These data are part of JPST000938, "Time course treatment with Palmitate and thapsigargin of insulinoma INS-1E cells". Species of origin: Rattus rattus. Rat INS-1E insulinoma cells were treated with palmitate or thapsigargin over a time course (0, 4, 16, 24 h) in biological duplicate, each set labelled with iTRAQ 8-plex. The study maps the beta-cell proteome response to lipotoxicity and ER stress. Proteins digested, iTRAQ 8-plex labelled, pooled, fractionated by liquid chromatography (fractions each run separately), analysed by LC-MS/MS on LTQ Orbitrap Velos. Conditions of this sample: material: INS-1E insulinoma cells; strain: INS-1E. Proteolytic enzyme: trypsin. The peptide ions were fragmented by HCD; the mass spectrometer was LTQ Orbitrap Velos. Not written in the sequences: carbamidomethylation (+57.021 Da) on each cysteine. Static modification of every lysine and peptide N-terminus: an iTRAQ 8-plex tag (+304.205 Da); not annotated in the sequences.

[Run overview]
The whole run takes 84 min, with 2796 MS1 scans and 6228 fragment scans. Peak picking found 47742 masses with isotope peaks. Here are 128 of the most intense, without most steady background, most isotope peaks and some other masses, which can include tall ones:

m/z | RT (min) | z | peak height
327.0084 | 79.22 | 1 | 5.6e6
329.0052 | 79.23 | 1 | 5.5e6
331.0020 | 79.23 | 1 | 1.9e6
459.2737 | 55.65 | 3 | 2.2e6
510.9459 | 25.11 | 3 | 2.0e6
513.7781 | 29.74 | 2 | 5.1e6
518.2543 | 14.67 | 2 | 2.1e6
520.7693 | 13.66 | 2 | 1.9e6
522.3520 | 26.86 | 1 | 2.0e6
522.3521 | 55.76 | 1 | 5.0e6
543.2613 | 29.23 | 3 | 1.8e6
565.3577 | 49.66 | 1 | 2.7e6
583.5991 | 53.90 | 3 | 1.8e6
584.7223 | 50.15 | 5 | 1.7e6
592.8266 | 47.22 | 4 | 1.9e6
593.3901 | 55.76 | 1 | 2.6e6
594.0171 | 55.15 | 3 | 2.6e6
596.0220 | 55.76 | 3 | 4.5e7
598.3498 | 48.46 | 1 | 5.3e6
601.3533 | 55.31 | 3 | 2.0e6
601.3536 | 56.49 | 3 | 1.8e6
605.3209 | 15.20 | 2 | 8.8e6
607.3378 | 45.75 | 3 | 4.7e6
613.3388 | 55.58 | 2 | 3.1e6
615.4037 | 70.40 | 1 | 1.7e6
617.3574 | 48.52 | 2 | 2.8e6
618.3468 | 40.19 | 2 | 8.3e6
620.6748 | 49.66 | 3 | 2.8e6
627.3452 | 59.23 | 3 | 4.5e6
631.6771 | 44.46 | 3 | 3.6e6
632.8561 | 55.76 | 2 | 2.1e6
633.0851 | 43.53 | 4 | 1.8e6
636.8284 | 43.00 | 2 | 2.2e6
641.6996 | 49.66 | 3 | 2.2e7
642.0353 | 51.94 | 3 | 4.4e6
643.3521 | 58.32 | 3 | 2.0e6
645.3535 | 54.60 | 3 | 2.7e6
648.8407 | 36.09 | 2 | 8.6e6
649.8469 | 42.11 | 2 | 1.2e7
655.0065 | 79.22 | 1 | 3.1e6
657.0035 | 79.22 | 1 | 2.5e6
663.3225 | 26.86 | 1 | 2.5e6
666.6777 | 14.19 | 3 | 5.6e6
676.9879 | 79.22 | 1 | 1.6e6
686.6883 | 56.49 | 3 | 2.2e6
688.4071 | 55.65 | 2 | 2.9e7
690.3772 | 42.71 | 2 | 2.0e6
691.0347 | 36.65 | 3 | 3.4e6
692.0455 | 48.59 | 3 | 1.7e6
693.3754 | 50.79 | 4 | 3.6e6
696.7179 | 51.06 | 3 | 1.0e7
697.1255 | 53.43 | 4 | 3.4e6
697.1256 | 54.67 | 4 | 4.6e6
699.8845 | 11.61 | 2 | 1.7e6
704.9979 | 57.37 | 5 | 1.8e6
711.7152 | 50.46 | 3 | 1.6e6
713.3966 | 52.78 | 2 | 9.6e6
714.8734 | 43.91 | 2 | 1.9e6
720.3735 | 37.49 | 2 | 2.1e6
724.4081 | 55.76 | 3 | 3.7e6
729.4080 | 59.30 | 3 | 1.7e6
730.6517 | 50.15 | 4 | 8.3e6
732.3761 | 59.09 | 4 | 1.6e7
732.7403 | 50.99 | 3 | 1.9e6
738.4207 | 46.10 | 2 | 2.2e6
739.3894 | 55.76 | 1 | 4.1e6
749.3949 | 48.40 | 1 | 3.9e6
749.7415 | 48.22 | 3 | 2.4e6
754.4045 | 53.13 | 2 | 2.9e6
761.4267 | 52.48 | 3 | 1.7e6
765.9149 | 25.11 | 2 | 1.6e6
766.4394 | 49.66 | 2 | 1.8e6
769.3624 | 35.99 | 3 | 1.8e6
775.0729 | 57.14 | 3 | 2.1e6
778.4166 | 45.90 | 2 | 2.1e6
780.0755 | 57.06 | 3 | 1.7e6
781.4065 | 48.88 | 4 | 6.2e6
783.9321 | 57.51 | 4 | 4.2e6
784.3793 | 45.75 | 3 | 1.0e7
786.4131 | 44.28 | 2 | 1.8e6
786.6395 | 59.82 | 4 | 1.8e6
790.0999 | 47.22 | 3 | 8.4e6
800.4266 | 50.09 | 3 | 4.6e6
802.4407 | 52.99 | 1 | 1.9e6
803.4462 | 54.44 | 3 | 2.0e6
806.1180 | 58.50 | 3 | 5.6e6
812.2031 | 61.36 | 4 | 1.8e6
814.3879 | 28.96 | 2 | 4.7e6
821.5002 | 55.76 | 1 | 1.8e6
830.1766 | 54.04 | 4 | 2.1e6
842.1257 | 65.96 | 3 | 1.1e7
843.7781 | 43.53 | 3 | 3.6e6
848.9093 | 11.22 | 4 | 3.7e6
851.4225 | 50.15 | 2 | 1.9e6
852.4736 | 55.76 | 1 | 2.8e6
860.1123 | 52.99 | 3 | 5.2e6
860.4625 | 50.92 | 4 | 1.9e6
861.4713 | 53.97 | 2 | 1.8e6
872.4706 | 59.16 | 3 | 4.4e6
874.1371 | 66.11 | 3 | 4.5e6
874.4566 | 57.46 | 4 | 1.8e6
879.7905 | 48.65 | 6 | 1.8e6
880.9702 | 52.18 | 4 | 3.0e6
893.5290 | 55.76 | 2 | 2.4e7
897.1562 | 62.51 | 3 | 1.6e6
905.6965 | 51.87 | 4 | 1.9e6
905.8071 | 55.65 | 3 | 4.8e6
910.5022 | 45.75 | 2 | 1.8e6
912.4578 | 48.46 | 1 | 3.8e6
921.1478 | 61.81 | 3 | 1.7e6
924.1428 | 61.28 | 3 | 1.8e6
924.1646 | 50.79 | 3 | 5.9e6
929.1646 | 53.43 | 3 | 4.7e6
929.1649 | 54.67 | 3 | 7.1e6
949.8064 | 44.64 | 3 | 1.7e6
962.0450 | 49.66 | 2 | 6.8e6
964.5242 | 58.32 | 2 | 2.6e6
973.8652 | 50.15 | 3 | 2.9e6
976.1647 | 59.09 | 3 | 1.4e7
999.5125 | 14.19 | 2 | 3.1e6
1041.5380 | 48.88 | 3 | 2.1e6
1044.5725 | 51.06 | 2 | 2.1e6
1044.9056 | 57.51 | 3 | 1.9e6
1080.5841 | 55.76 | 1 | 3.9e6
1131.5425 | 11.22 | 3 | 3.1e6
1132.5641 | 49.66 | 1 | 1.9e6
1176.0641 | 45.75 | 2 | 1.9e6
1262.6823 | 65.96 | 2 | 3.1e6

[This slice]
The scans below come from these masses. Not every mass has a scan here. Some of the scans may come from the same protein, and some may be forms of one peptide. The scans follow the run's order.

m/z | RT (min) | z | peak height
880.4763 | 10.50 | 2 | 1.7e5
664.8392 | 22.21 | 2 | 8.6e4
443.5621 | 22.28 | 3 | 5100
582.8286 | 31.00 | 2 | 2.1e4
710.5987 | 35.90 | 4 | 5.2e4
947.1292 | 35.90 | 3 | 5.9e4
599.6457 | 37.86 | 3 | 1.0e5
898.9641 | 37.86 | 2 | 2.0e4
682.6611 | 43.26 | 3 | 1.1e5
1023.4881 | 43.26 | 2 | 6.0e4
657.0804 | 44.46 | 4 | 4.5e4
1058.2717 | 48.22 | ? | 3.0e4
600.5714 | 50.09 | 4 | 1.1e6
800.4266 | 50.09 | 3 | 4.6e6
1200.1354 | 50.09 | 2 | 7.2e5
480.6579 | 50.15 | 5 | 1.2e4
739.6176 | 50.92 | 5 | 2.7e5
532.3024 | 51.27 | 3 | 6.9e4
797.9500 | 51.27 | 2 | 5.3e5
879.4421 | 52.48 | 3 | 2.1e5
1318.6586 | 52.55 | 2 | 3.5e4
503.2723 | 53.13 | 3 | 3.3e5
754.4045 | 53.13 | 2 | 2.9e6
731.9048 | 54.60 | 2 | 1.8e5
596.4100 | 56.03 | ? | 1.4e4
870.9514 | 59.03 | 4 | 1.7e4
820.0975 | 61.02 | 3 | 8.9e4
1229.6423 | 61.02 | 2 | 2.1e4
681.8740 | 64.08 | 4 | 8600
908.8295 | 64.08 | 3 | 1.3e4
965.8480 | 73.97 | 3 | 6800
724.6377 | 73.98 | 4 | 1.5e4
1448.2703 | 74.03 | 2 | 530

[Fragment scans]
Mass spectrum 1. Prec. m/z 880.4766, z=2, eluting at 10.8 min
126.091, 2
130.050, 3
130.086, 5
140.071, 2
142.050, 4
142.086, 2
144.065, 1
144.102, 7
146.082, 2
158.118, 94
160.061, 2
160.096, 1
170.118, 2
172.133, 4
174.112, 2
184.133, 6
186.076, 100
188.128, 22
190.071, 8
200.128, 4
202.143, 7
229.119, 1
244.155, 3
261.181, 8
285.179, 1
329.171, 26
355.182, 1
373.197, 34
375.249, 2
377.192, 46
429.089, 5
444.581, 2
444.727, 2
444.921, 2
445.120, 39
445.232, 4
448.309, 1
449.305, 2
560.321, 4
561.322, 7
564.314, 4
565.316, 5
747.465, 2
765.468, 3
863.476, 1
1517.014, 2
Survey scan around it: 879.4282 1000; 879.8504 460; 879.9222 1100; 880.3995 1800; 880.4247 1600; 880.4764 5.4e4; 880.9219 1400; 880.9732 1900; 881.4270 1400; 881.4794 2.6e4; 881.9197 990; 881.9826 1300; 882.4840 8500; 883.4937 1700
Peptide: not identified

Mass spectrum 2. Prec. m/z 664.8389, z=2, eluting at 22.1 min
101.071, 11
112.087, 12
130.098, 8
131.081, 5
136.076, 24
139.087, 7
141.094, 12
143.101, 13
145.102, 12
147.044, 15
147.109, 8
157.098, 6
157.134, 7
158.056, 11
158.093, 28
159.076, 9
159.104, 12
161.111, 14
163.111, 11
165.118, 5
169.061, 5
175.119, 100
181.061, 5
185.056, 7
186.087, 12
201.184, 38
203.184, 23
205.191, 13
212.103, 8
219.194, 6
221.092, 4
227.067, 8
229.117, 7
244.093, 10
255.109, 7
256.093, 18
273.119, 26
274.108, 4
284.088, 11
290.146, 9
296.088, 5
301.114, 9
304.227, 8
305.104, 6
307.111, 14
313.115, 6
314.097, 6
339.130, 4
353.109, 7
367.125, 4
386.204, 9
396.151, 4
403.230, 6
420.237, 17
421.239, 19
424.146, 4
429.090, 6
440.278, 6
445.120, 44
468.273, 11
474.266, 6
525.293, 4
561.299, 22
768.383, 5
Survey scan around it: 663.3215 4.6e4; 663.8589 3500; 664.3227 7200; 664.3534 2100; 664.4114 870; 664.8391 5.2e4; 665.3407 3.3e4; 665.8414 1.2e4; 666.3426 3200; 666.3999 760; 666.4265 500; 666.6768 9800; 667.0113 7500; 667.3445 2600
Peptide: YGQDSALDR
Assignment confidence: 99%
Protein: GTPase Era, mitochondrial (Eral1, Q5EBA0, Rattus norvegicus)
Interpreted peaks:
101.071, 11 [Q immonium]
112.087, 12 [R-NH3 immonium]
130.098, 8 [n/a]
131.081, 5 [n/a]
136.076, 24 [Y immonium]
139.087, 7 [n/a]
141.094, 12 [n/a]
143.101, 13 [n/a]
145.102, 12 [n/a]
147.044, 15 [n/a]
147.109, 8 [n/a]
157.098, 6 [n/a]
157.134, 7 [n/a]
158.056, 11 [n/a]
158.093, 28 [y1-NH3]
159.076, 9 [n/a]
159.104, 12 [n/a]
161.111, 14 [n/a]
163.111, 11 [n/a]
165.118, 5 [n/a]
169.061, 5 [n/a]
175.119, 100 [y1]
181.061, 5 [n/a]
185.056, 7 [n/a]
186.087, 12 [n/a]
201.184, 38 [n/a]
203.184, 23 [n/a]
205.191, 13 [n/a]
212.103, 8 [n/a]
219.194, 6 [n/a]
221.092, 4 [n/a]
227.067, 8 [n/a]
229.117, 7 [n/a]
244.093, 10 [n/a]
255.109, 7 [n/a]
256.093, 18 [DSA-H2O internal]
273.119, 26 [y2-NH3]
274.108, 4 [DSA internal]
284.088, 11 [n/a]
290.146, 9 [y2]
296.088, 5 [n/a]
301.114, 9 [GQD internal]
304.227, 8 [n/a]
305.104, 6 [n/a]
307.111, 14 [n/a]
313.115, 6 [n/a]
314.097, 6 [n/a]
339.130, 4 [n/a]
353.109, 7 [n/a]
367.125, 4 [n/a]
386.204, 9 [y3-NH3]
396.151, 4 [n/a]
403.230, 6 [y3]
420.237, 17 [n/a]
421.239, 19 [n/a]
424.146, 4 [n/a]
429.090, 6 [n/a]
440.278, 6 [a1]
445.120, 44 [n/a]
468.273, 11 [b1]
474.266, 6 [y4]
525.293, 4 [b2]
561.299, 22 [y5]
768.383, 5 [b4]

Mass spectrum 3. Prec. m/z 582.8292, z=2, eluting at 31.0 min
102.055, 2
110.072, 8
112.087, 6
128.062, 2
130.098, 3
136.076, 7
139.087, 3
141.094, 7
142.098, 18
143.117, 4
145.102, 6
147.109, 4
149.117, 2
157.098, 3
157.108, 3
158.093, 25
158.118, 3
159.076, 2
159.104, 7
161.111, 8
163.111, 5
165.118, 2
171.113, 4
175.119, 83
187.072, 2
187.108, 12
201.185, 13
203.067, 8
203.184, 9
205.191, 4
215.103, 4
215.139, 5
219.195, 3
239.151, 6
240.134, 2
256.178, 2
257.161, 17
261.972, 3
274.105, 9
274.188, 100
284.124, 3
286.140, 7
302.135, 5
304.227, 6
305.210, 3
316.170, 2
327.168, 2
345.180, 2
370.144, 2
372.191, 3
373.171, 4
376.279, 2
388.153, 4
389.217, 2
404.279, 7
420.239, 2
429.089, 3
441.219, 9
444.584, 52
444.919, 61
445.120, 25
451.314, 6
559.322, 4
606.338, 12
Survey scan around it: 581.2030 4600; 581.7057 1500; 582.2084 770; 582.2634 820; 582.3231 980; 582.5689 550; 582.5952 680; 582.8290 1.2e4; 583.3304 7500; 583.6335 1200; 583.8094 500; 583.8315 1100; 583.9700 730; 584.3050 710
Peptide: VSDAVDVR
Assignment confidence: 99%
Protein: DNA topoisomerase (Top3a, D4A6J4, Rattus norvegicus)
Interpreted peaks:
102.055, 2 [n/a]
110.072, 8 [n/a]
112.087, 6 [R-NH3 immonium]
128.062, 2 [n/a]
130.098, 3 [n/a]
136.076, 7 [n/a]
139.087, 3 [n/a]
141.094, 7 [n/a]
142.098, 18 [n/a]
143.117, 4 [n/a]
145.102, 6 [n/a]
147.109, 4 [n/a]
149.117, 2 [n/a]
157.098, 3 [n/a]
157.108, 3 [y1-H2O]
158.093, 25 [y1-NH3]
158.118, 3 [n/a]
159.076, 2 [n/a]
159.104, 7 [n/a]
161.111, 8 [n/a]
163.111, 5 [n/a]
165.118, 2 [n/a]
171.113, 4 [n/a]
175.119, 83 [y1]
187.072, 2 [n/a]
187.108, 12 [n/a]
201.185, 13 [n/a]
203.067, 8 [n/a]
203.184, 9 [n/a]
205.191, 4 [n/a]
215.103, 4 [n/a]
215.139, 5 [n/a]
219.195, 3 [n/a]
239.151, 6 [n/a]
240.134, 2 [n/a]
256.178, 2 [y2-H2O]
257.161, 17 [y2-NH3]
261.972, 3 [n/a]
274.105, 9 [SDA internal]
274.188, 100 [y2]
284.124, 3 [n/a]
286.140, 7 [DAV internal]
302.135, 5 [n/a]
304.227, 6 [n/a]
305.210, 3 [intact tag]
316.170, 2 [n/a]
327.168, 2 [n/a]
345.180, 2 [n/a]
370.144, 2 [n/a]
372.191, 3 [y3-NH3]
373.171, 4 [SDAV internal]
376.279, 2 [a1]
388.153, 4 [n/a]
389.217, 2 [y3]
404.279, 7 [b1]
420.239, 2 [n/a]
429.089, 3 [n/a]
441.219, 9 [n/a]
444.584, 52 [n/a]
444.919, 61 [n/a]
445.120, 25 [n/a]
451.314, 6 [n/a]
559.322, 4 [y5]
606.338, 12 [b3]

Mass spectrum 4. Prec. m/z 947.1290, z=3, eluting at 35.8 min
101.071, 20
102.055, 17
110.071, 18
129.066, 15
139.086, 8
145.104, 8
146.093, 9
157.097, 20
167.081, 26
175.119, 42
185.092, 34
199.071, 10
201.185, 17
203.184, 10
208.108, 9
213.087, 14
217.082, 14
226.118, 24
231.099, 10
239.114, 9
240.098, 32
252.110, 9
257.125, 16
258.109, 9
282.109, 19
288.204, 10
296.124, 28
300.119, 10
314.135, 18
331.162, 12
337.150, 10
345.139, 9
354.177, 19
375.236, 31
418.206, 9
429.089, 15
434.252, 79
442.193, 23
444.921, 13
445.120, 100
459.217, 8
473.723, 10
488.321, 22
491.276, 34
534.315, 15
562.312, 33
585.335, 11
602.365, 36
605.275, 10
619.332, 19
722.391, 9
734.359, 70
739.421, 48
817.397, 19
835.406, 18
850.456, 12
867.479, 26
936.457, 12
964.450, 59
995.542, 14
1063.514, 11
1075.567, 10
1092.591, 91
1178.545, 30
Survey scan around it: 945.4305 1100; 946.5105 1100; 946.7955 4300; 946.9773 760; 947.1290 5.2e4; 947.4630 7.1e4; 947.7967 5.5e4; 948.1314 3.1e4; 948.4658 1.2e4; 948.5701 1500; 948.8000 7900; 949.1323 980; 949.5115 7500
Peptide: EGAGDTEVDPSEQQPQQHNLSLR
Assignment confidence: 99%
Protein: Death-inducer obliterator 1 (Dido1, A0A8I5ZXE0, Rattus norvegicus)
Interpreted peaks:
101.071, 20 [Q immonium]
102.055, 17 [E immonium]
110.071, 18 [H immonium]
129.066, 15 [GA internal]
139.086, 8 [n/a]
145.104, 8 [n/a]
146.093, 9 [n/a]
157.097, 20 [PS-CO internal]
167.081, 26 [PS-H2O internal]
175.119, 42 [y1]
185.092, 34 [PS internal]
199.071, 10 [DT-H2O internal]
201.185, 17 [n/a]
203.184, 10 [n/a]
208.108, 9 [n/a]
213.087, 14 [DP internal]
217.082, 14 [DT internal]
226.118, 24 [QP internal]
231.099, 10 [TE internal]
239.114, 9 [n/a]
240.098, 32 [EQ-H2O internal]
252.110, 9 [HN internal]
257.125, 16 [QQ internal]
258.109, 9 [EQ internal]
282.109, 19 [DPS-H2O internal]
288.204, 10 [y2]
296.124, 28 [PSE-H2O internal]
300.119, 10 [DPS internal]
314.135, 18 [PSE internal]
331.162, 12 [n/a]
337.150, 10 [n/a]
345.139, 9 [SEQ internal]
354.177, 19 [QQP internal]
375.236, 31 [y3]
418.206, 9 [n/a]
429.089, 15 [n/a]
434.252, 79 [b1]
442.193, 23 [PSEQ internal]
444.921, 13 [n/a]
445.120, 100 [n/a]
459.217, 8 [n/a]
473.723, 10 [n/a]
488.321, 22 [y4]
491.276, 34 [b2]
534.315, 15 [a3]
562.312, 33 [b3]
585.335, 11 [y5-NH3]
602.365, 36 [y5]
605.275, 10 [PQQHN internal]
619.332, 19 [b4]
722.391, 9 [y6-NH3]
734.359, 70 [b5]
739.421, 48 [y6]
817.397, 19 [b6-H2O]
835.406, 18 [b6]
850.456, 12 [y7-NH3]
867.479, 26 [y7]
936.457, 12 [a7]
964.450, 59 [b7]
995.542, 14 [y8]
1063.514, 11 [b8]
1075.567, 10 [y9-NH3]
1092.591, 91 [y9]
1178.545, 30 [b9]

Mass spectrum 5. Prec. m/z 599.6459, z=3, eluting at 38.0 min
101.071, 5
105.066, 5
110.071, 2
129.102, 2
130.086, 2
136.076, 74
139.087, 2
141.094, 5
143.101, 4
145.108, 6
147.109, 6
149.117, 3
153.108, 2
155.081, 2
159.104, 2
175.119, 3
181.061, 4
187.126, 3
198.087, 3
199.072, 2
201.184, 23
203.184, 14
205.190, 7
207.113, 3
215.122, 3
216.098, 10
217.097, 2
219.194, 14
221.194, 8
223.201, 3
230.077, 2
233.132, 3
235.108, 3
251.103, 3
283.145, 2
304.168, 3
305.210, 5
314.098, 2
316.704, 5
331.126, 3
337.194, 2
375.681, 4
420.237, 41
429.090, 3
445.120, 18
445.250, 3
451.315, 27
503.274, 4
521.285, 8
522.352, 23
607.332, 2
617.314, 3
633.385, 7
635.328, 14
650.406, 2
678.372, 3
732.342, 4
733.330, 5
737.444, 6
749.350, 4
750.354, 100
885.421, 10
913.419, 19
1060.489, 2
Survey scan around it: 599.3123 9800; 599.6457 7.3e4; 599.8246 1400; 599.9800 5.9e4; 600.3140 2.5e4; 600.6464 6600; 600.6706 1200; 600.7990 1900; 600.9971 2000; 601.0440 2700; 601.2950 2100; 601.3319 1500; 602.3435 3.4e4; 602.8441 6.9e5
Peptide: DTNDYFSQAK
Assignment confidence: 99%
Protein: tRNA (32-2'-O)-methyltransferase regulator THADA (Thada, A0ABK0L617, Rattus norvegicus)
Interpreted peaks:
101.071, 5 [Q immonium]
105.066, 5 [n/a]
110.071, 2 [n/a]
129.102, 2 [n/a]
130.086, 2 [n/a]
136.076, 74 [Y immonium]
139.087, 2 [n/a]
141.094, 5 [n/a]
143.101, 4 [n/a]
145.108, 6 [n/a]
147.109, 6 [n/a]
149.117, 3 [n/a]
153.108, 2 [n/a]
155.081, 2 [n/a]
159.104, 2 [n/a]
175.119, 3 [n/a]
181.061, 4 [n/a]
187.126, 3 [n/a]
198.087, 3 [TN-H2O internal]
199.072, 2 [n/a]
201.184, 23 [n/a]
203.184, 14 [n/a]
205.190, 7 [n/a]
207.113, 3 [FS-CO internal]
215.122, 3 [n/a]
216.098, 10 [TN internal]
217.097, 2 [FS-H2O internal]
219.194, 14 [n/a]
221.194, 8 [n/a]
223.201, 3 [n/a]
230.077, 2 [ND internal]
233.132, 3 [n/a]
235.108, 3 [FS internal]
251.103, 3 [n/a]
283.145, 2 [n/a]
304.168, 3 [n/a]
305.210, 5 [intact tag]
314.098, 2 [n/a]
316.704, 5 [n/a]
331.126, 3 [TND internal]
337.194, 2 [n/a]
375.681, 4 [n/a]
420.237, 41 [b1]
429.090, 3 [n/a]
445.120, 18 [n/a]
445.250, 3 [n/a]
451.315, 27 [y1]
503.274, 4 [b2-H2O]
521.285, 8 [b2]
522.352, 23 [y2]
607.332, 2 [a3]
617.314, 3 [b3-H2O]
633.385, 7 [y3-NH3]
635.328, 14 [b3]
650.406, 2 [y3]
678.372, 3 [n/a]
732.342, 4 [b4-H2O]
733.330, 5 [b4-NH3]
737.444, 6 [y4]
749.350, 4 [n/a]
750.354, 100 [b4]
885.421, 10 [a5]
913.419, 19 [b5]
1060.489, 2 [b6]

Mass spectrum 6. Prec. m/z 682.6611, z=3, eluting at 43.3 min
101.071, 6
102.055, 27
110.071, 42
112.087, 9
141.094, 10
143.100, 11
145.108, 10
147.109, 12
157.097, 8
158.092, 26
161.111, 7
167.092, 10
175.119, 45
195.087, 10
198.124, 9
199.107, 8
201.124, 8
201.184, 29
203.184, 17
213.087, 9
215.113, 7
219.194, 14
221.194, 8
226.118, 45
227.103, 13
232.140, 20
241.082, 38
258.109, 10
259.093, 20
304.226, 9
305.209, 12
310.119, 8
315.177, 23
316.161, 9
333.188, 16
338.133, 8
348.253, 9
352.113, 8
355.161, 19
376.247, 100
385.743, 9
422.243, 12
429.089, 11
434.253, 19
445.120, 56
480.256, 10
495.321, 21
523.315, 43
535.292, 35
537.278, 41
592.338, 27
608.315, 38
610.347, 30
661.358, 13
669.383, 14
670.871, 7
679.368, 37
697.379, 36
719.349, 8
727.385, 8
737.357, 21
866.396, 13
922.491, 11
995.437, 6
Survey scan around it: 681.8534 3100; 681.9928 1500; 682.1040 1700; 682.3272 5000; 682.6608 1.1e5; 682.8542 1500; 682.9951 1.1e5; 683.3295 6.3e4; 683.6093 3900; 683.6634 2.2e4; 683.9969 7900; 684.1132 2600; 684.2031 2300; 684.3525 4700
Peptide: AFSSPQEEEEAGFTGR
Assignment confidence: 99%
Protein: Elongin-A (Eloa, Q63187, Rattus norvegicus)
Interpreted peaks:
101.071, 6 [Q immonium]
102.055, 27 [E immonium]
110.071, 42 [n/a]
112.087, 9 [R-NH3 immonium]
141.094, 10 [n/a]
143.100, 11 [n/a]
145.108, 10 [n/a]
147.109, 12 [n/a]
157.097, 8 [n/a]
158.092, 26 [y1-NH3]
161.111, 7 [n/a]
167.092, 10 [n/a]
175.119, 45 [y1]
195.087, 10 [n/a]
198.124, 9 [PQ-CO internal]
199.107, 8 [n/a]
201.124, 8 [n/a]
201.184, 29 [n/a]
203.184, 17 [n/a]
213.087, 9 [n/a]
215.113, 7 [y2-NH3]
219.194, 14 [n/a]
221.194, 8 [n/a]
226.118, 45 [PQ internal]
227.103, 13 [n/a]
232.140, 20 [y2]
241.082, 38 [EE-H2O internal]
258.109, 10 [QE internal]
259.093, 20 [EE internal]
304.226, 9 [n/a]
305.209, 12 [intact tag]
310.119, 8 [n/a]
315.177, 23 [y3-H2O]
316.161, 9 [y3-NH3]
333.188, 16 [y3]
338.133, 8 [n/a]
348.253, 9 [a1]
352.113, 8 [n/a]
355.161, 19 [PQE internal]
376.247, 100 [b1]
385.743, 9 [n/a]
422.243, 12 [n/a]
429.089, 11 [n/a]
434.253, 19 [n/a]
445.120, 56 [n/a]
480.256, 10 [y4]
495.321, 21 [a2]
523.315, 43 [b2]
535.292, 35 [n/a]
537.278, 41 [y5]
592.338, 27 [b3-H2O]
608.315, 38 [y6]
610.347, 30 [b3]
661.358, 13 [n/a]
669.383, 14 [a4]
670.871, 7 [n/a]
679.368, 37 [b4-H2O]
697.379, 36 [b4]
719.349, 8 [y7-H2O]
727.385, 8 [n/a]
737.357, 21 [y7]
866.396, 13 [y8]
922.491, 11 [b6]
995.437, 6 [y9]

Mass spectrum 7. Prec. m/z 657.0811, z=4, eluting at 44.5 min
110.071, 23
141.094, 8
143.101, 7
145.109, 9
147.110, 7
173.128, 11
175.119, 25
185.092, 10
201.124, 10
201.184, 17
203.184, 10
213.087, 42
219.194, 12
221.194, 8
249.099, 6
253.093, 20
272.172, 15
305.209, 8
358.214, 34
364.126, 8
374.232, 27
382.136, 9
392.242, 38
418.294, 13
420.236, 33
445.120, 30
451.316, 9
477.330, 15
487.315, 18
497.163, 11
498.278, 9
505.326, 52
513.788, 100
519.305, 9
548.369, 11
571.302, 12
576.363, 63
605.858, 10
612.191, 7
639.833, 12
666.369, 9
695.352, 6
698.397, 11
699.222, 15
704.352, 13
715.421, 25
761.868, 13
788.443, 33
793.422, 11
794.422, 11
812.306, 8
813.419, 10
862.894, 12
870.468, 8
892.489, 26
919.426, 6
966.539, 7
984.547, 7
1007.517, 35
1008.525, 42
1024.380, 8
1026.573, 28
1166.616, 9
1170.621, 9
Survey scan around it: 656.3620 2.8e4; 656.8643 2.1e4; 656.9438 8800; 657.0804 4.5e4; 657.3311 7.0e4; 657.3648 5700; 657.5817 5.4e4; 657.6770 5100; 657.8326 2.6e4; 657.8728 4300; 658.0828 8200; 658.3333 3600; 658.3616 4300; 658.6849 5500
Peptide: SLAPDLSDDEHDPVDSISRPR
Assignment confidence: 99%
Protein: Unconventional myosin-XVIIIa (Myo18a, D3ZFD0, Rattus norvegicus)
Interpreted peaks:
110.071, 23 [H immonium]
141.094, 8 [n/a]
143.101, 7 [n/a]
145.109, 9 [n/a]
147.110, 7 [n/a]
173.128, 11 [LS-CO internal]
175.119, 25 [y1]
185.092, 10 [PD-CO internal]
201.124, 10 [LS internal]
201.184, 17 [n/a]
203.184, 10 [n/a]
213.087, 42 [PD internal]
219.194, 12 [n/a]
221.194, 8 [n/a]
249.099, 6 [n/a]
253.093, 20 [HD internal]
272.172, 15 [y2]
305.209, 8 [intact tag]
358.214, 34 [y6 2+]
364.126, 8 [DEH-H2O internal]
374.232, 27 [n/a]
382.136, 9 [DEH internal]
392.242, 38 [b1]
418.294, 13 [n/a]
420.236, 33 [n/a]
445.120, 30 [n/a]
451.316, 9 [n/a]
477.330, 15 [a2]
487.315, 18 [b2-H2O]
497.163, 11 [DDEH internal]
498.278, 9 [y4-NH3]
505.326, 52 [b2]
513.788, 100 [y9 2+]
519.305, 9 [n/a]
548.369, 11 [a3]
571.302, 12 [y10 2+]
576.363, 63 [b3]
605.858, 10 [n/a]
612.191, 7 [n/a]
639.833, 12 [y11 2+]
666.369, 9 [n/a]
695.352, 6 [y12-H2O 2+]
698.397, 11 [y6-NH3]
699.222, 15 [n/a]
704.352, 13 [y12 2+]
715.421, 25 [y6]
761.868, 13 [y13 2+]
788.443, 33 [b5]
793.422, 11 [n/a]
794.422, 11 [n/a]
812.306, 8 [n/a]
813.419, 10 [y7-NH3]
862.894, 12 [y15 2+]
870.468, 8 [n/a]
892.489, 26 [n/a]
919.426, 6 [y16 2+]
966.539, 7 [n/a]
984.547, 7 [n/a]
1007.517, 35 [n/a]
1008.525, 42 [n/a]
1024.380, 8 [n/a]
1026.573, 28 [y9]
1166.616, 9 [n/a]
1170.621, 9 [n/a]

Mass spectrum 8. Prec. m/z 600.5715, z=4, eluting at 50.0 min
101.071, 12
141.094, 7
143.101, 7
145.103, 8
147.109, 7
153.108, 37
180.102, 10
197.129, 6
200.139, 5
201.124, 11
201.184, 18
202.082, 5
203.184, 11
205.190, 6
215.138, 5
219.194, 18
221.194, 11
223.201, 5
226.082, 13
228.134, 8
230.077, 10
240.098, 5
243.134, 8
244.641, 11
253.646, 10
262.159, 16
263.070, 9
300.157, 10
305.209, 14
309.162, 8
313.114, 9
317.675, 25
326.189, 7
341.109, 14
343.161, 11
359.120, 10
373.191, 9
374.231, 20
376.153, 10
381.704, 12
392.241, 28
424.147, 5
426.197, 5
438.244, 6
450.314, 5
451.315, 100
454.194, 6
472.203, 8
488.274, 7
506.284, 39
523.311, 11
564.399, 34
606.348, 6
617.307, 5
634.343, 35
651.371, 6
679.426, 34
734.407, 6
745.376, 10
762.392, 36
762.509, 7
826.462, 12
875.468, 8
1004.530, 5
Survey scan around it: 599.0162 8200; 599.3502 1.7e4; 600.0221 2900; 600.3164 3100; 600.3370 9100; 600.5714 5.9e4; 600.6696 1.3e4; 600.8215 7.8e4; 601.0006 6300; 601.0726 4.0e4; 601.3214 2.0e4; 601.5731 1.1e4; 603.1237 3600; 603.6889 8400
Peptide: SNQQLENDLNLM(+15.99)DIK
Assignment confidence: 99%
Protein: IQ motif containing GTPase activating protein 1 (Iqgap1, A0A8I6AJK7, Rattus norvegicus)
Interpreted peaks:
101.071, 12 [Q immonium]
141.094, 7 [n/a]
143.101, 7 [n/a]
145.103, 8 [n/a]
147.109, 7 [n/a]
153.108, 37 [n/a]
180.102, 10 [n/a]
197.129, 6 [n/a]
200.139, 5 [LN-CO internal]
201.124, 11 [n/a]
201.184, 18 [n/a]
202.082, 5 [ND-CO internal]
203.184, 11 [n/a]
205.190, 6 [n/a]
215.138, 5 [LE-CO internal]
219.194, 18 [n/a]
221.194, 11 [n/a]
223.201, 5 [n/a]
226.082, 13 [n/a]
228.134, 8 [LN internal]
230.077, 10 [ND internal]
240.098, 5 [n/a]
243.134, 8 [LE internal]
244.641, 11 [n/a]
253.646, 10 [n/a]
262.159, 16 [n/a]
263.070, 9 [M(+15.99)D internal]
300.157, 10 [n/a]
305.209, 14 [intact tag]
309.162, 8 [n/a]
313.114, 9 [n/a]
317.675, 25 [n/a]
326.189, 7 [n/a]
341.109, 14 [END-H2O internal]
343.161, 11 [NDL internal]
359.120, 10 [END internal]
373.191, 9 [n/a]
374.231, 20 [n/a]
376.153, 10 [LM(+15.99)D internal]
381.704, 12 [n/a]
392.241, 28 [b1]
424.147, 5 [n/a]
426.197, 5 [n/a]
438.244, 6 [n/a]
450.314, 5 [n/a]
451.315, 100 [y1]
454.194, 6 [n/a]
472.203, 8 [LEND internal]
488.274, 7 [b2-H2O]
506.284, 39 [b2]
523.311, 11 [n/a]
564.399, 34 [y2]
606.348, 6 [a3]
617.307, 5 [n/a]
634.343, 35 [b3]
651.371, 6 [n/a]
679.426, 34 [y3]
734.407, 6 [a4]
745.376, 10 [b4-NH3]
762.392, 36 [b4]
762.509, 7 [n/a]
826.462, 12 [y4]
875.468, 8 [n/a]
1004.530, 5 [b6]

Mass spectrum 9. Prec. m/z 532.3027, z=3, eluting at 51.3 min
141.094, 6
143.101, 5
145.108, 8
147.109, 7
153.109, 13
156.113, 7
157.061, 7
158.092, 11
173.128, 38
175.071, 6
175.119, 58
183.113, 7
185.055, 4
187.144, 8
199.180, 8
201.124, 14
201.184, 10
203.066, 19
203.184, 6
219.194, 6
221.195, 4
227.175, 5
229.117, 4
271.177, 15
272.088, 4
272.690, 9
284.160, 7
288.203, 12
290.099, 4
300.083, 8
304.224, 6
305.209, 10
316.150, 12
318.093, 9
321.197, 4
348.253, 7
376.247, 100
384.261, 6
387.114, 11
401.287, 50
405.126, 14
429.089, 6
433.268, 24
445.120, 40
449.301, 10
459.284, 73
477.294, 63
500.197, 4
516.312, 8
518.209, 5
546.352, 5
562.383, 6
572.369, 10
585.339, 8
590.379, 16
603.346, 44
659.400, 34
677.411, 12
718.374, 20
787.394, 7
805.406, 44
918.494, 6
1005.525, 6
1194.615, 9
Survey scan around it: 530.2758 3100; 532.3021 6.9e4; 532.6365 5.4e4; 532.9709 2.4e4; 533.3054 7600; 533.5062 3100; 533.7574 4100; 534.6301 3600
Peptide: ATISLSDSDLLR
Assignment confidence: 99%
Protein: ATP-dependent RNA helicase DHX30 (Dhx30, Q5BJS0, Rattus norvegicus)
Interpreted peaks:
141.094, 6 [n/a]
143.101, 5 [n/a]
145.108, 8 [n/a]
147.109, 7 [n/a]
153.109, 13 [n/a]
156.113, 7 [n/a]
157.061, 7 [n/a]
158.092, 11 [y1-NH3]
173.128, 38 [IS-CO internal]
175.071, 6 [SD-CO internal]
175.119, 58 [y1]
183.113, 7 [IS-H2O internal]
185.055, 4 [SD-H2O internal]
187.144, 8 [n/a]
199.180, 8 [LL-CO internal]
201.124, 14 [IS internal]
201.184, 10 [n/a]
203.066, 19 [SD internal]
203.184, 6 [n/a]
219.194, 6 [n/a]
221.195, 4 [n/a]
227.175, 5 [LL internal]
229.117, 4 [DL internal]
271.177, 15 [y2-NH3]
272.088, 4 [SDS-H2O internal]
272.690, 9 [n/a]
284.160, 7 [n/a]
288.203, 12 [y2]
290.099, 4 [SDS internal]
300.083, 8 [DSD-H2O internal]
304.224, 6 [n/a]
305.209, 10 [intact tag]
316.150, 12 [LSD internal]
318.093, 9 [DSD internal]
321.197, 4 [n/a]
348.253, 7 [a1]
376.247, 100 [b1]
384.261, 6 [y3-NH3]
387.114, 11 [n/a]
401.287, 50 [y3]
405.126, 14 [SDSD internal]
429.089, 6 [n/a]
433.268, 24 [n/a]
445.120, 40 [n/a]
449.301, 10 [a2]
459.284, 73 [b2-H2O]
477.294, 63 [b2]
500.197, 4 [n/a]
516.312, 8 [y4]
518.209, 5 [n/a]
546.352, 5 [n/a]
562.383, 6 [a3]
572.369, 10 [b3-H2O]
585.339, 8 [y5-H2O]
590.379, 16 [b3]
603.346, 44 [y5]
659.400, 34 [b4-H2O]
677.411, 12 [b4]
718.374, 20 [y6]
787.394, 7 [y7-H2O]
805.406, 44 [y7]
918.494, 6 [y8]
1005.525, 6 [y9]
1194.615, 9 [b9]

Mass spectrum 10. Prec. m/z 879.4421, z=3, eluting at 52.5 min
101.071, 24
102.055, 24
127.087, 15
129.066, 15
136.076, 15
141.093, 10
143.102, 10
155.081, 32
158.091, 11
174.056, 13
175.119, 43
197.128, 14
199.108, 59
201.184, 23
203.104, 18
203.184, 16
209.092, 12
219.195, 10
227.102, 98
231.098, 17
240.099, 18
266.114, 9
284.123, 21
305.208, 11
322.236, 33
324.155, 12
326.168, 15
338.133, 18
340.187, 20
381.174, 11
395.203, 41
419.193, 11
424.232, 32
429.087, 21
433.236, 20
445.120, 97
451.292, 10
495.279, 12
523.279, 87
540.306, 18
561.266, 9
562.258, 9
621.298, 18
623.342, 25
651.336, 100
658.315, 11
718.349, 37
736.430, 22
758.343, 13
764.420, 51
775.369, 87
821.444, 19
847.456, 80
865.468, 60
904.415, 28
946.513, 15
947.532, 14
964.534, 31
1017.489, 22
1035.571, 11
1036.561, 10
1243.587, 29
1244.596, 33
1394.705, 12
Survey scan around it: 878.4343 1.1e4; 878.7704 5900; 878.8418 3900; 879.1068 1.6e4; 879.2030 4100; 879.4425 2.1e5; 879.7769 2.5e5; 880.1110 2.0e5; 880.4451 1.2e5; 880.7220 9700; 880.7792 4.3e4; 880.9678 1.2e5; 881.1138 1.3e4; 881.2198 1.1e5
Peptide: W(+31.99)QLTVATEQPELEGPPEGYR
Assignment confidence: 90%
Protein: Nucleolar RNA helicase 2 (Ddx21, Q3B8Q1, Rattus norvegicus)
Interpreted peaks:
101.071, 24 [Q immonium]
102.055, 24 [E immonium]
127.087, 15 [GP-CO internal]
129.066, 15 [n/a]
136.076, 15 [Y immonium]
141.093, 10 [n/a]
143.102, 10 [n/a]
155.081, 32 [GP internal]
158.091, 11 [y1-NH3]
174.056, 13 [n/a]
175.119, 43 [y1]
197.128, 14 [n/a]
199.108, 59 [PE-CO internal]
201.184, 23 [n/a]
203.104, 18 [TE-CO internal]
203.184, 16 [n/a]
209.092, 12 [PE-H2O internal]
219.195, 10 [n/a]
227.102, 98 [PE internal]
231.098, 17 [TE internal]
240.099, 18 [n/a]
266.114, 9 [EGP-H2O internal]
284.123, 21 [EGP internal]
305.208, 11 [intact tag]
322.236, 33 [n/a]
324.155, 12 [PPE internal]
326.168, 15 [n/a]
338.133, 18 [n/a]
340.187, 20 [PEL internal]
381.174, 11 [EGPP internal]
395.203, 41 [y3]
419.193, 11 [n/a]
424.232, 32 [n/a]
429.087, 21 [n/a]
433.236, 20 [n/a]
445.120, 97 [n/a]
451.292, 10 [n/a]
495.279, 12 [n/a]
523.279, 87 [b1]
540.306, 18 [n/a]
561.266, 9 [n/a]
562.258, 9 [n/a]
621.298, 18 [y5]
623.342, 25 [a2]
651.336, 100 [b2]
658.315, 11 [n/a]
718.349, 37 [y6]
736.430, 22 [a3]
758.343, 13 [y7-NH3]
764.420, 51 [b3]
775.369, 87 [y7]
821.444, 19 [n/a]
847.456, 80 [b4-H2O]
865.468, 60 [b4]
904.415, 28 [y8]
946.513, 15 [n/a]
947.532, 14 [n/a]
964.534, 31 [b5]
1017.489, 22 [y9]
1035.571, 11 [b6]
1036.561, 10 [b6 isotope]
1243.587, 29 [y11]
1244.596, 33 [y11 isotope]
1394.705, 12 [n/a]

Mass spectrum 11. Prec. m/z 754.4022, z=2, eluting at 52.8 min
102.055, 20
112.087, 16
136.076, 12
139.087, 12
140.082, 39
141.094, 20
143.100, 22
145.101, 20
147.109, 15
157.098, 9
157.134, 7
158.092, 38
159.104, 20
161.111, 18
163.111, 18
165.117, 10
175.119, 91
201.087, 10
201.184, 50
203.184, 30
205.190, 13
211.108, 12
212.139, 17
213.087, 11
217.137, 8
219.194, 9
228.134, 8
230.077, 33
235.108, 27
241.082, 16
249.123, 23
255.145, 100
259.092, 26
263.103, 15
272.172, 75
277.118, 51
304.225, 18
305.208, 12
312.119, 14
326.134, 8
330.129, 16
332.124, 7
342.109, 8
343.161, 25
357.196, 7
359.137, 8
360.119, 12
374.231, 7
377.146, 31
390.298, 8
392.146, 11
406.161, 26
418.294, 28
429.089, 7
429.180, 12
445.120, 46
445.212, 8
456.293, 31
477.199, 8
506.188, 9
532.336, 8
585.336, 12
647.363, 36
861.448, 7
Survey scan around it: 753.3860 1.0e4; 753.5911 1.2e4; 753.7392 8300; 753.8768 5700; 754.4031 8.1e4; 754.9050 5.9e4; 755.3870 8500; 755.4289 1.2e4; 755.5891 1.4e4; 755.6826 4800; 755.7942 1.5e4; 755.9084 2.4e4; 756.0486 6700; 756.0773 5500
Peptide: INDFEEAIPR
Assignment confidence: 99%
Protein: Protein wntless homolog (Wls, Q6P689, Rattus norvegicus)
Interpreted peaks:
102.055, 20 [E immonium]
112.087, 16 [R-NH3 immonium]
136.076, 12 [n/a]
139.087, 12 [n/a]
140.082, 39 [n/a]
141.094, 20 [n/a]
143.100, 22 [n/a]
145.101, 20 [n/a]
147.109, 15 [n/a]
157.098, 9 [n/a]
157.134, 7 [n/a]
158.092, 38 [y1-NH3]
159.104, 20 [n/a]
161.111, 18 [n/a]
163.111, 18 [n/a]
165.117, 10 [n/a]
175.119, 91 [y1]
201.087, 10 [n/a]
201.184, 50 [n/a]
203.184, 30 [n/a]
205.190, 13 [n/a]
211.108, 12 [n/a]
212.139, 17 [n/a]
213.087, 11 [n/a]
217.137, 8 [n/a]
219.194, 9 [n/a]
228.134, 8 [n/a]
230.077, 33 [n/a]
235.108, 27 [n/a]
241.082, 16 [n/a]
249.123, 23 [n/a]
255.145, 100 [y2-NH3]
259.092, 26 [n/a]
263.103, 15 [n/a]
272.172, 75 [y2]
277.118, 51 [n/a]
304.225, 18 [n/a]
305.208, 12 [intact tag]
312.119, 14 [EEA-H2O internal]
326.134, 8 [n/a]
330.129, 16 [EEA internal]
332.124, 7 [n/a]
342.109, 8 [n/a]
343.161, 25 [n/a]
357.196, 7 [n/a]
359.137, 8 [n/a]
360.119, 12 [n/a]
374.231, 7 [n/a]
377.146, 31 [NDF internal]
390.298, 8 [a1]
392.146, 11 [DFE internal]
406.161, 26 [FEE internal]
418.294, 28 [b1]
429.089, 7 [n/a]
429.180, 12 [n/a]
445.120, 46 [n/a]
445.212, 8 [n/a]
456.293, 31 [y4]
477.199, 8 [FEEA internal]
506.188, 9 [NDFE internal]
532.336, 8 [b2]
585.336, 12 [y5]
647.363, 36 [b3]
861.448, 7 [y7]

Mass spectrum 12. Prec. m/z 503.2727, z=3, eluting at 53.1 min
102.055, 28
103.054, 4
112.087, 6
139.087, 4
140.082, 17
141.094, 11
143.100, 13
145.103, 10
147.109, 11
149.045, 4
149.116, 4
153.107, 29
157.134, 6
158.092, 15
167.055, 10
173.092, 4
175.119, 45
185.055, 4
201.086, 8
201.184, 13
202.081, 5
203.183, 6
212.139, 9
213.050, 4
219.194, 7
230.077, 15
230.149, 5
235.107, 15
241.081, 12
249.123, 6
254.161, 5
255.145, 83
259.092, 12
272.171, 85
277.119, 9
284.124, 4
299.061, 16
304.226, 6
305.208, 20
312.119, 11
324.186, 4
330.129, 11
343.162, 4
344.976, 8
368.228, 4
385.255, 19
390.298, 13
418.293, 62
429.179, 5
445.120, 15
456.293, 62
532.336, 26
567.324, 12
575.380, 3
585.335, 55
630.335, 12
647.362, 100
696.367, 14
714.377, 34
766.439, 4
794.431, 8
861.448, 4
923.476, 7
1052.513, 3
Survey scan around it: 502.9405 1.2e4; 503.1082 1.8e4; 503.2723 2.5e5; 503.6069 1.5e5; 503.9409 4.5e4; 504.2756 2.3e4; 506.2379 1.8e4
Same neutral mass as scan 11, in a different charge state and at about the same time. Recurring here: scan 11's b1, b2, b3, y1, y2, y4, y5 and y7.
Peptide: INDFEEAIPR
Assignment confidence: 99%
Protein: Protein wntless homolog (Wls, Q6P689, Rattus norvegicus)
Interpreted peaks:
102.055, 28 [E immonium]
103.054, 4 [n/a]
112.087, 6 [R-NH3 immonium]
139.087, 4 [n/a]
140.082, 17 [n/a]
141.094, 11 [n/a]
143.100, 13 [n/a]
145.103, 10 [n/a]
147.109, 11 [n/a]
149.045, 4 [n/a]
149.116, 4 [n/a]
153.107, 29 [n/a]
157.134, 6 [n/a]
158.092, 15 [y1-NH3]
167.055, 10 [n/a]
173.092, 4 [EA-CO internal]
175.119, 45 [y1]
185.055, 4 [n/a]
201.086, 8 [EA internal]
201.184, 13 [n/a]
202.081, 5 [ND-CO internal]
203.183, 6 [n/a]
212.139, 9 [n/a]
213.050, 4 [n/a]
219.194, 7 [n/a]
230.077, 15 [ND internal]
230.149, 5 [n/a]
235.107, 15 [n/a]
241.081, 12 [EE-H2O internal]
249.123, 6 [FE-CO internal]
254.161, 5 [y2-H2O]
255.145, 83 [y2-NH3]
259.092, 12 [EE internal]
272.171, 85 [y2]
277.119, 9 [FE internal]
284.124, 4 [n/a]
299.061, 16 [n/a]
304.226, 6 [n/a]
305.208, 20 [intact tag]
312.119, 11 [EEA-H2O internal]
324.186, 4 [n/a]
330.129, 11 [EEA internal]
343.162, 4 [n/a]
344.976, 8 [n/a]
368.228, 4 [y3-NH3]
385.255, 19 [y3]
390.298, 13 [a1]
418.293, 62 [b1]
429.179, 5 [n/a]
445.120, 15 [n/a]
456.293, 62 [y4]
532.336, 26 [b2]
567.324, 12 [y5-H2O]
575.380, 3 [n/a]
585.335, 55 [y5]
630.335, 12 [b3-NH3]
647.362, 100 [b3]
696.367, 14 [y6-H2O]
714.377, 34 [y6]
766.439, 4 [a4]
794.431, 8 [b4]
861.448, 4 [y7]
923.476, 7 [b5]
1052.513, 3 [b6]

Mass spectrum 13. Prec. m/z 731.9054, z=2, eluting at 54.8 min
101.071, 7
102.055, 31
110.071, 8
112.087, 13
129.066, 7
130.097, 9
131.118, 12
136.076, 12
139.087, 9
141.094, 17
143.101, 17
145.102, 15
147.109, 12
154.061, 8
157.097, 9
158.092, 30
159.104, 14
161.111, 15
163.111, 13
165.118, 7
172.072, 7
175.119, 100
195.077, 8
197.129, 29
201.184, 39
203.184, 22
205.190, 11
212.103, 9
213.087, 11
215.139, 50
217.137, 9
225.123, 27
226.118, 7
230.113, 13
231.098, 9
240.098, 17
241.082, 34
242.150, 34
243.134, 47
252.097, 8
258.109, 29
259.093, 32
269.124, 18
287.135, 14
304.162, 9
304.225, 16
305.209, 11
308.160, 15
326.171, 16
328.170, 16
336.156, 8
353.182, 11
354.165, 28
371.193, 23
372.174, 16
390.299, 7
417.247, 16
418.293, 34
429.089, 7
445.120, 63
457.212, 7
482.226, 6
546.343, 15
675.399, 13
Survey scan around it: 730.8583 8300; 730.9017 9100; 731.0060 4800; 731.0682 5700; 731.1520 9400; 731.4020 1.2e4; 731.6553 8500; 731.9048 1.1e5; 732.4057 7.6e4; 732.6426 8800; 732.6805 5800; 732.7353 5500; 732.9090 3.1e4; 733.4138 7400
Peptide: LQEIEELER
Assignment confidence: 95%
Protein: non-specific serine/threonine protein kinase (Srpk2, A0A8I6GM61, Rattus norvegicus)
Interpreted peaks:
101.071, 7 [Q immonium]
102.055, 31 [E immonium]
110.071, 8 [n/a]
112.087, 13 [R-NH3 immonium]
129.066, 7 [n/a]
130.097, 9 [n/a]
131.118, 12 [n/a]
136.076, 12 [n/a]
139.087, 9 [n/a]
141.094, 17 [n/a]
143.101, 17 [n/a]
145.102, 15 [n/a]
147.109, 12 [n/a]
154.061, 8 [n/a]
157.097, 9 [n/a]
158.092, 30 [y1-NH3]
159.104, 14 [n/a]
161.111, 15 [n/a]
163.111, 13 [n/a]
165.118, 7 [n/a]
172.072, 7 [n/a]
175.119, 100 [y1]
195.077, 8 [n/a]
197.129, 29 [n/a]
201.184, 39 [n/a]
203.184, 22 [n/a]
205.190, 11 [n/a]
212.103, 9 [n/a]
213.087, 11 [n/a]
215.139, 50 [n/a]
217.137, 9 [n/a]
225.123, 27 [n/a]
226.118, 7 [n/a]
230.113, 13 [n/a]
231.098, 9 [n/a]
240.098, 17 [n/a]
241.082, 34 [n/a]
242.150, 34 [n/a]
243.134, 47 [n/a]
252.097, 8 [n/a]
258.109, 29 [n/a]
259.093, 32 [n/a]
269.124, 18 [n/a]
287.135, 14 [y2-NH3]
304.162, 9 [y2]
304.225, 16 [n/a]
305.209, 11 [intact tag]
308.160, 15 [n/a]
326.171, 16 [n/a]
328.170, 16 [n/a]
336.156, 8 [n/a]
353.182, 11 [QEI-H2O internal]
354.165, 28 [EIE-H2O internal]
371.193, 23 [QEI internal]
372.174, 16 [EIE internal]
390.299, 7 [a1]
417.247, 16 [y3]
418.293, 34 [b1]
429.089, 7 [n/a]
445.120, 63 [n/a]
457.212, 7 [n/a]
482.226, 6 [n/a]
546.343, 15 [n/a]
675.399, 13 [b3]

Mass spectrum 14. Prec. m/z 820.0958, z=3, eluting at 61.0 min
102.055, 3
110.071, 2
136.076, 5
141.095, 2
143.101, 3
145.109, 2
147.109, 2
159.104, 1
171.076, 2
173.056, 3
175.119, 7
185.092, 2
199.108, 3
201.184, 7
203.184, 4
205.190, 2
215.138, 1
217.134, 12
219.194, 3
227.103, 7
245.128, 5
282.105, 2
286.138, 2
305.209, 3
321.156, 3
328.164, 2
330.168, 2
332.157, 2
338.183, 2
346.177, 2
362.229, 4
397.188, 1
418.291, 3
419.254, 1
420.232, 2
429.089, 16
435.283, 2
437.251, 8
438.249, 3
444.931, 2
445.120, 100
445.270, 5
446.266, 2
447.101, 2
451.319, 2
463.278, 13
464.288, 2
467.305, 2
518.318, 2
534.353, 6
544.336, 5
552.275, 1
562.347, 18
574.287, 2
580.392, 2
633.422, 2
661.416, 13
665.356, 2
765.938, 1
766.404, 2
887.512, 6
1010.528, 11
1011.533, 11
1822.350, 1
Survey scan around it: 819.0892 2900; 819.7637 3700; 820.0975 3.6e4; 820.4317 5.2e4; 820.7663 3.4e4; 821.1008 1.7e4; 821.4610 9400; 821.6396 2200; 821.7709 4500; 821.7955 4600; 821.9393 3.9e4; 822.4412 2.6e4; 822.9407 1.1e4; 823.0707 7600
Peptide: GTVVPEPFSTEPFTLDVYR
Assignment confidence: 99%
Protein: UDP-N-acetylglucosamine transferase subunit ALG13 (Alg13, Q5I0K7, Rattus norvegicus)
Interpreted peaks:
102.055, 3 [E immonium]
110.071, 2 [n/a]
136.076, 5 [Y immonium]
141.095, 2 [n/a]
143.101, 3 [n/a]
145.109, 2 [n/a]
147.109, 2 [n/a]
159.104, 1 [n/a]
171.076, 2 [n/a]
173.056, 3 [n/a]
175.119, 7 [y1]
185.092, 2 [n/a]
199.108, 3 [n/a]
201.184, 7 [n/a]
203.184, 4 [n/a]
205.190, 2 [n/a]
215.138, 1 [n/a]
217.134, 12 [n/a]
219.194, 3 [n/a]
227.103, 7 [n/a]
245.128, 5 [n/a]
282.105, 2 [n/a]
286.138, 2 [n/a]
305.209, 3 [intact tag]
321.156, 3 [y2-NH3]
328.164, 2 [PFT-H2O internal]
330.168, 2 [TLD internal]
332.157, 2 [PFS internal]
338.183, 2 [y2]
346.177, 2 [PFT internal]
362.229, 4 [b1]
397.188, 1 [n/a]
418.291, 3 [n/a]
419.254, 1 [n/a]
420.232, 2 [n/a]
429.089, 16 [n/a]
435.283, 2 [a2]
437.251, 8 [y3]
438.249, 3 [y3 isotope]
444.931, 2 [n/a]
445.120, 100 [n/a]
445.270, 5 [b2-H2O]
446.266, 2 [b2-H2O isotope]
447.101, 2 [n/a]
451.319, 2 [n/a]
463.278, 13 [b2]
464.288, 2 [b2 isotope]
467.305, 2 [n/a]
518.318, 2 [n/a]
534.353, 6 [a3]
544.336, 5 [b3-H2O]
552.275, 1 [y4]
562.347, 18 [b3]
574.287, 2 [PFTLD internal]
580.392, 2 [n/a]
633.422, 2 [a4]
661.416, 13 [b4]
665.356, 2 [y5]
765.938, 1 [n/a]
766.404, 2 [y6]
887.512, 6 [b6]
1010.528, 11 [y8]
1011.533, 11 [y8 isotope]
1822.350, 1 [n/a]

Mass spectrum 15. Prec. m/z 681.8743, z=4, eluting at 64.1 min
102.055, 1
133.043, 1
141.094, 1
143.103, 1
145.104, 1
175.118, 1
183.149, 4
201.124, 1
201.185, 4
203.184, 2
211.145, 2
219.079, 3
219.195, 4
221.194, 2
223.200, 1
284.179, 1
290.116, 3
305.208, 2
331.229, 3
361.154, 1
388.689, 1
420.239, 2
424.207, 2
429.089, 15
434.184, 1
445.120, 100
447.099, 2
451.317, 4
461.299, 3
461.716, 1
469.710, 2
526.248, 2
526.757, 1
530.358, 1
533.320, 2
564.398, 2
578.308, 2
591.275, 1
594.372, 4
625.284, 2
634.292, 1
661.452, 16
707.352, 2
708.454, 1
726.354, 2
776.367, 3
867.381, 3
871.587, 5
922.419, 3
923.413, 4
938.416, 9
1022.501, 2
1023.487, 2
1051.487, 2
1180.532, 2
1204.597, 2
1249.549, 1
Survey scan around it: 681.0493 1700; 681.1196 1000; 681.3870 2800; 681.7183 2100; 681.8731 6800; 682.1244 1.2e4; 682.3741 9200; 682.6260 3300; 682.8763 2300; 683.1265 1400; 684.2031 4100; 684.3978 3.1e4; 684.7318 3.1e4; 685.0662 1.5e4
Peptide: GTDECAIESIAM(+15.99)AAIPIPKL
Assignment confidence: 90%
Protein: Dipeptidyl peptidase 1 (Ctsc, P80067, Rattus norvegicus)
Interpreted peaks:
102.055, 1 [E immonium]
133.043, 1 [C(cam) immonium]
141.094, 1 [n/a]
143.103, 1 [n/a]
145.104, 1 [n/a]
175.118, 1 [n/a]
183.149, 4 [n/a]
201.124, 1 [n/a]
201.185, 4 [n/a]
203.184, 2 [n/a]
211.145, 2 [n/a]
219.079, 3 [n/a]
219.195, 4 [n/a]
221.194, 2 [n/a]
223.200, 1 [n/a]
284.179, 1 [n/a]
290.116, 3 [n/a]
305.208, 2 [intact tag]
331.229, 3 [y3 2+]
361.154, 1 [n/a]
388.689, 1 [n/a]
420.239, 2 [n/a]
424.207, 2 [n/a]
429.089, 15 [n/a]
434.184, 1 [n/a]
445.120, 100 [n/a]
447.099, 2 [n/a]
451.317, 4 [n/a]
461.299, 3 [n/a]
461.716, 1 [n/a]
469.710, 2 [n/a]
526.248, 2 [n/a]
526.757, 1 [n/a]
530.358, 1 [n/a]
533.320, 2 [n/a]
564.398, 2 [y2]
578.308, 2 [b3]
591.275, 1 [n/a]
594.372, 4 [n/a]
625.284, 2 [n/a]
634.292, 1 [n/a]
661.452, 16 [y3]
707.352, 2 [b4]
708.454, 1 [n/a]
726.354, 2 [n/a]
776.367, 3 [n/a]
867.381, 3 [b5]
871.587, 5 [y5]
922.419, 3 [n/a]
923.413, 4 [n/a]
938.416, 9 [b6]
1022.501, 2 [n/a]
1023.487, 2 [n/a]
1051.487, 2 [b7]
1180.532, 2 [b8]
1204.597, 2 [n/a]
1249.549, 1 [b9-H2O]

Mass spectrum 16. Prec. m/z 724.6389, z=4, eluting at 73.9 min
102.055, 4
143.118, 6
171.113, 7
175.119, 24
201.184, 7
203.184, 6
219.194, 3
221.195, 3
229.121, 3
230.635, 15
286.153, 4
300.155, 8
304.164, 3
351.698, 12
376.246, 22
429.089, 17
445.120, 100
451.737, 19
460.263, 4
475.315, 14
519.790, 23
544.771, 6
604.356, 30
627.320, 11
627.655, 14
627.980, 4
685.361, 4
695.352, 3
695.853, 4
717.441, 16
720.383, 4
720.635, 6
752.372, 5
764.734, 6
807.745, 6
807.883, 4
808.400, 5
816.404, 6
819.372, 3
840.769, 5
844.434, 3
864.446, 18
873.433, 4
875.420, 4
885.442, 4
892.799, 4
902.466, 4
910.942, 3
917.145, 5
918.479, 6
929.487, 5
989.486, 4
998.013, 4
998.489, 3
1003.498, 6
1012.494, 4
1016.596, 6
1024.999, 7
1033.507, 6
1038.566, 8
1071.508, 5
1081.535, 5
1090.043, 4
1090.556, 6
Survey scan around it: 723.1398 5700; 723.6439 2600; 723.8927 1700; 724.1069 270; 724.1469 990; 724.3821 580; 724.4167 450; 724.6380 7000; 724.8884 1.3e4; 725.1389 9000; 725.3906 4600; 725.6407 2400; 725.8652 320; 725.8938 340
Peptide: AVEILADIIQNSTLGEAEIERER with a sodium ion in place of a proton (+21.982 Da) (unlocalised)
Assignment confidence: 90%
Protein: Mitochondrial-processing peptidase subunit beta (Pmpcb, Q03346, Rattus norvegicus)
Interpreted peaks:
102.055, 4 [E immonium]
143.118, 6 [LG-CO internal]
171.113, 7 [LG internal]
175.119, 24 [y1]
201.184, 7 [n/a]
203.184, 6 [n/a]
219.194, 3 [n/a]
221.195, 3 [n/a]
229.121, 3 [VE internal]
230.635, 15 [y3 2+]
286.153, 4 [y2-H2O]
300.155, 8 [LGE internal]
304.164, 3 [y2]
351.698, 12 [y5 2+]
376.246, 22 [b1]
429.089, 17 [n/a]
445.120, 100 [n/a]
451.737, 19 [y7 2+]
460.263, 4 [y3]
475.315, 14 [b2]
519.790, 23 [n/a]
544.771, 6 [y9 2+]
604.356, 30 [b3]
627.320, 11 [n/a]
627.655, 14 [n/a]
627.980, 4 [n/a]
685.361, 4 [y5-NH3]
695.352, 3 [y12 2+]
695.853, 4 [y12 2+ isotope]
717.441, 16 [b4]
720.383, 4 [prec-NH3 4+]
720.635, 6 [prec-NH3 4+ isotope]
752.372, 5 [y13 2+]
764.734, 6 [y20 3+]
807.745, 6 [y21 3+]
807.883, 4 [y14-NH3 2+]
808.400, 5 [n/a]
816.404, 6 [y14 2+]
819.372, 3 [n/a]
840.769, 5 [y22 3+]
844.434, 3 [n/a]
864.446, 18 [y15-NH3 2+]
873.433, 4 [n/a]
875.420, 4 [n/a]
885.442, 4 [y7-NH3]
892.799, 4 [n/a]
902.466, 4 [y7]
910.942, 3 [n/a]
917.145, 5 [n/a]
918.479, 6 [n/a]
929.487, 5 [y16 2+]
989.486, 4 [y17-NH3 2+]
998.013, 4 [n/a]
998.489, 3 [n/a]
1003.498, 6 [n/a]
1012.494, 4 [n/a]
1016.596, 6 [n/a]
1024.999, 7 [y18-NH3 2+]
1033.507, 6 [y18 2+]
1038.566, 8 [b7]
1071.508, 5 [y9-NH3]
1081.535, 5 [y19-NH3 2+]
1090.043, 4 [y19 2+]
1090.556, 6 [y19 2+ isotope]

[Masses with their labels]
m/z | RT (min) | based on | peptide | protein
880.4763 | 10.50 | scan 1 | unknown | -
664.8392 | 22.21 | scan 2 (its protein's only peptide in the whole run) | YGQDSALDR | Eral1 (rests on one peptide)
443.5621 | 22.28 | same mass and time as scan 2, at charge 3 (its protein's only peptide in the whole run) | YGQDSALDR | Eral1 (rests on one peptide)
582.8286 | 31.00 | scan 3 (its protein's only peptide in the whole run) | VSDAVDVR | Top3a (rests on one peptide)
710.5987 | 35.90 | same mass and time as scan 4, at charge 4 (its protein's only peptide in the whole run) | EGAGDTEVDPSEQQPQQHNLSLR | Dido1 (rests on one peptide)
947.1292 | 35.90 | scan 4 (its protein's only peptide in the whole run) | EGAGDTEVDPSEQQPQQHNLSLR | Dido1 (rests on one peptide)
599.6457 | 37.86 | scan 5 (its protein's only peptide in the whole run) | DTNDYFSQAK | Thada (rests on one peptide)
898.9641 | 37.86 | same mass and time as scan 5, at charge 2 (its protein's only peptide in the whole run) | DTNDYFSQAK | Thada (rests on one peptide)
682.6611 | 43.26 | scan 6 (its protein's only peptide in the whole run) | AFSSPQEEEEAGFTGR | Eloa (rests on one peptide)
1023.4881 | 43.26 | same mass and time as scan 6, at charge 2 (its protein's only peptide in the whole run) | AFSSPQEEEEAGFTGR | Eloa (rests on one peptide)
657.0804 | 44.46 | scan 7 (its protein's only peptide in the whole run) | SLAPDLSDDEHDPVDSISRPR | Myo18a (rests on one peptide)
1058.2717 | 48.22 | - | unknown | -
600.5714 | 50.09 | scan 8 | SNQQLENDLNLM(+15.99)DIK | Iqgap1
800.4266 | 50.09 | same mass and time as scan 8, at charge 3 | SNQQLENDLNLM(+15.99)DIK | Iqgap1
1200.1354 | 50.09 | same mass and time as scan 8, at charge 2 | SNQQLENDLNLM(+15.99)DIK | Iqgap1
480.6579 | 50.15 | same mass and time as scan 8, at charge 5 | SNQQLENDLNLM(+15.99)DIK | Iqgap1
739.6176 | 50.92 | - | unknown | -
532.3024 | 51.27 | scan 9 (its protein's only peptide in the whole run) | ATISLSDSDLLR | Dhx30 (rests on one peptide)
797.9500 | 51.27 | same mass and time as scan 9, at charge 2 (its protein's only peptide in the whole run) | ATISLSDSDLLR | Dhx30 (rests on one peptide)
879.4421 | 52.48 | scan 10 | W(+31.99)QLTVATEQPELEGPPEGYR | Ddx21
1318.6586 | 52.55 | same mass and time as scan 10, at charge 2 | W(+31.99)QLTVATEQPELEGPPEGYR | Ddx21
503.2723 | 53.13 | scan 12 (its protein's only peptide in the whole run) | INDFEEAIPR | Wls (rests on one peptide)
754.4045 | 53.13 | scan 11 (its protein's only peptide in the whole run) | INDFEEAIPR | Wls (rests on one peptide)
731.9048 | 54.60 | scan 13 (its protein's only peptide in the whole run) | LQEIEELER | Srpk2 (rests on one peptide)
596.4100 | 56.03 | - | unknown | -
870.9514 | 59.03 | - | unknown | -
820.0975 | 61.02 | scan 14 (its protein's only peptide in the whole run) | GTVVPEPFSTEPFTLDVYR | Alg13 (rests on one peptide)
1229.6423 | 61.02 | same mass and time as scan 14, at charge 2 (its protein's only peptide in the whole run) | GTVVPEPFSTEPFTLDVYR | Alg13 (rests on one peptide)
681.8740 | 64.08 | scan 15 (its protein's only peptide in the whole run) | GTDECAIESIAM(+15.99)AAIPIPKL | Ctsc (rests on one peptide)
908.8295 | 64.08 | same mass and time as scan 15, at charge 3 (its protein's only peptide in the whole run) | GTDECAIESIAM(+15.99)AAIPIPKL | Ctsc (rests on one peptide)
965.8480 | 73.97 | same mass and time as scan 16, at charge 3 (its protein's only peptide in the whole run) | AVEILADIIQNSTLGEAEIERER + a sodium ion in place of a proton (+21.982 Da) (site open) | Pmpcb (rests on one peptide)
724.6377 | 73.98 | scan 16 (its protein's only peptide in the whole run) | AVEILADIIQNSTLGEAEIERER and a sodium ion in place of a proton (+21.982 Da), position not fixed by the fragments | Pmpcb (rests on one peptide)
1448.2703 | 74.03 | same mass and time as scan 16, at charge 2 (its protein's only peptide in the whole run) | AVEILADIIQNSTLGEAEIERER plus a sodium ion in place of a proton (+21.982 Da), site not determined | Pmpcb (rests on one peptide)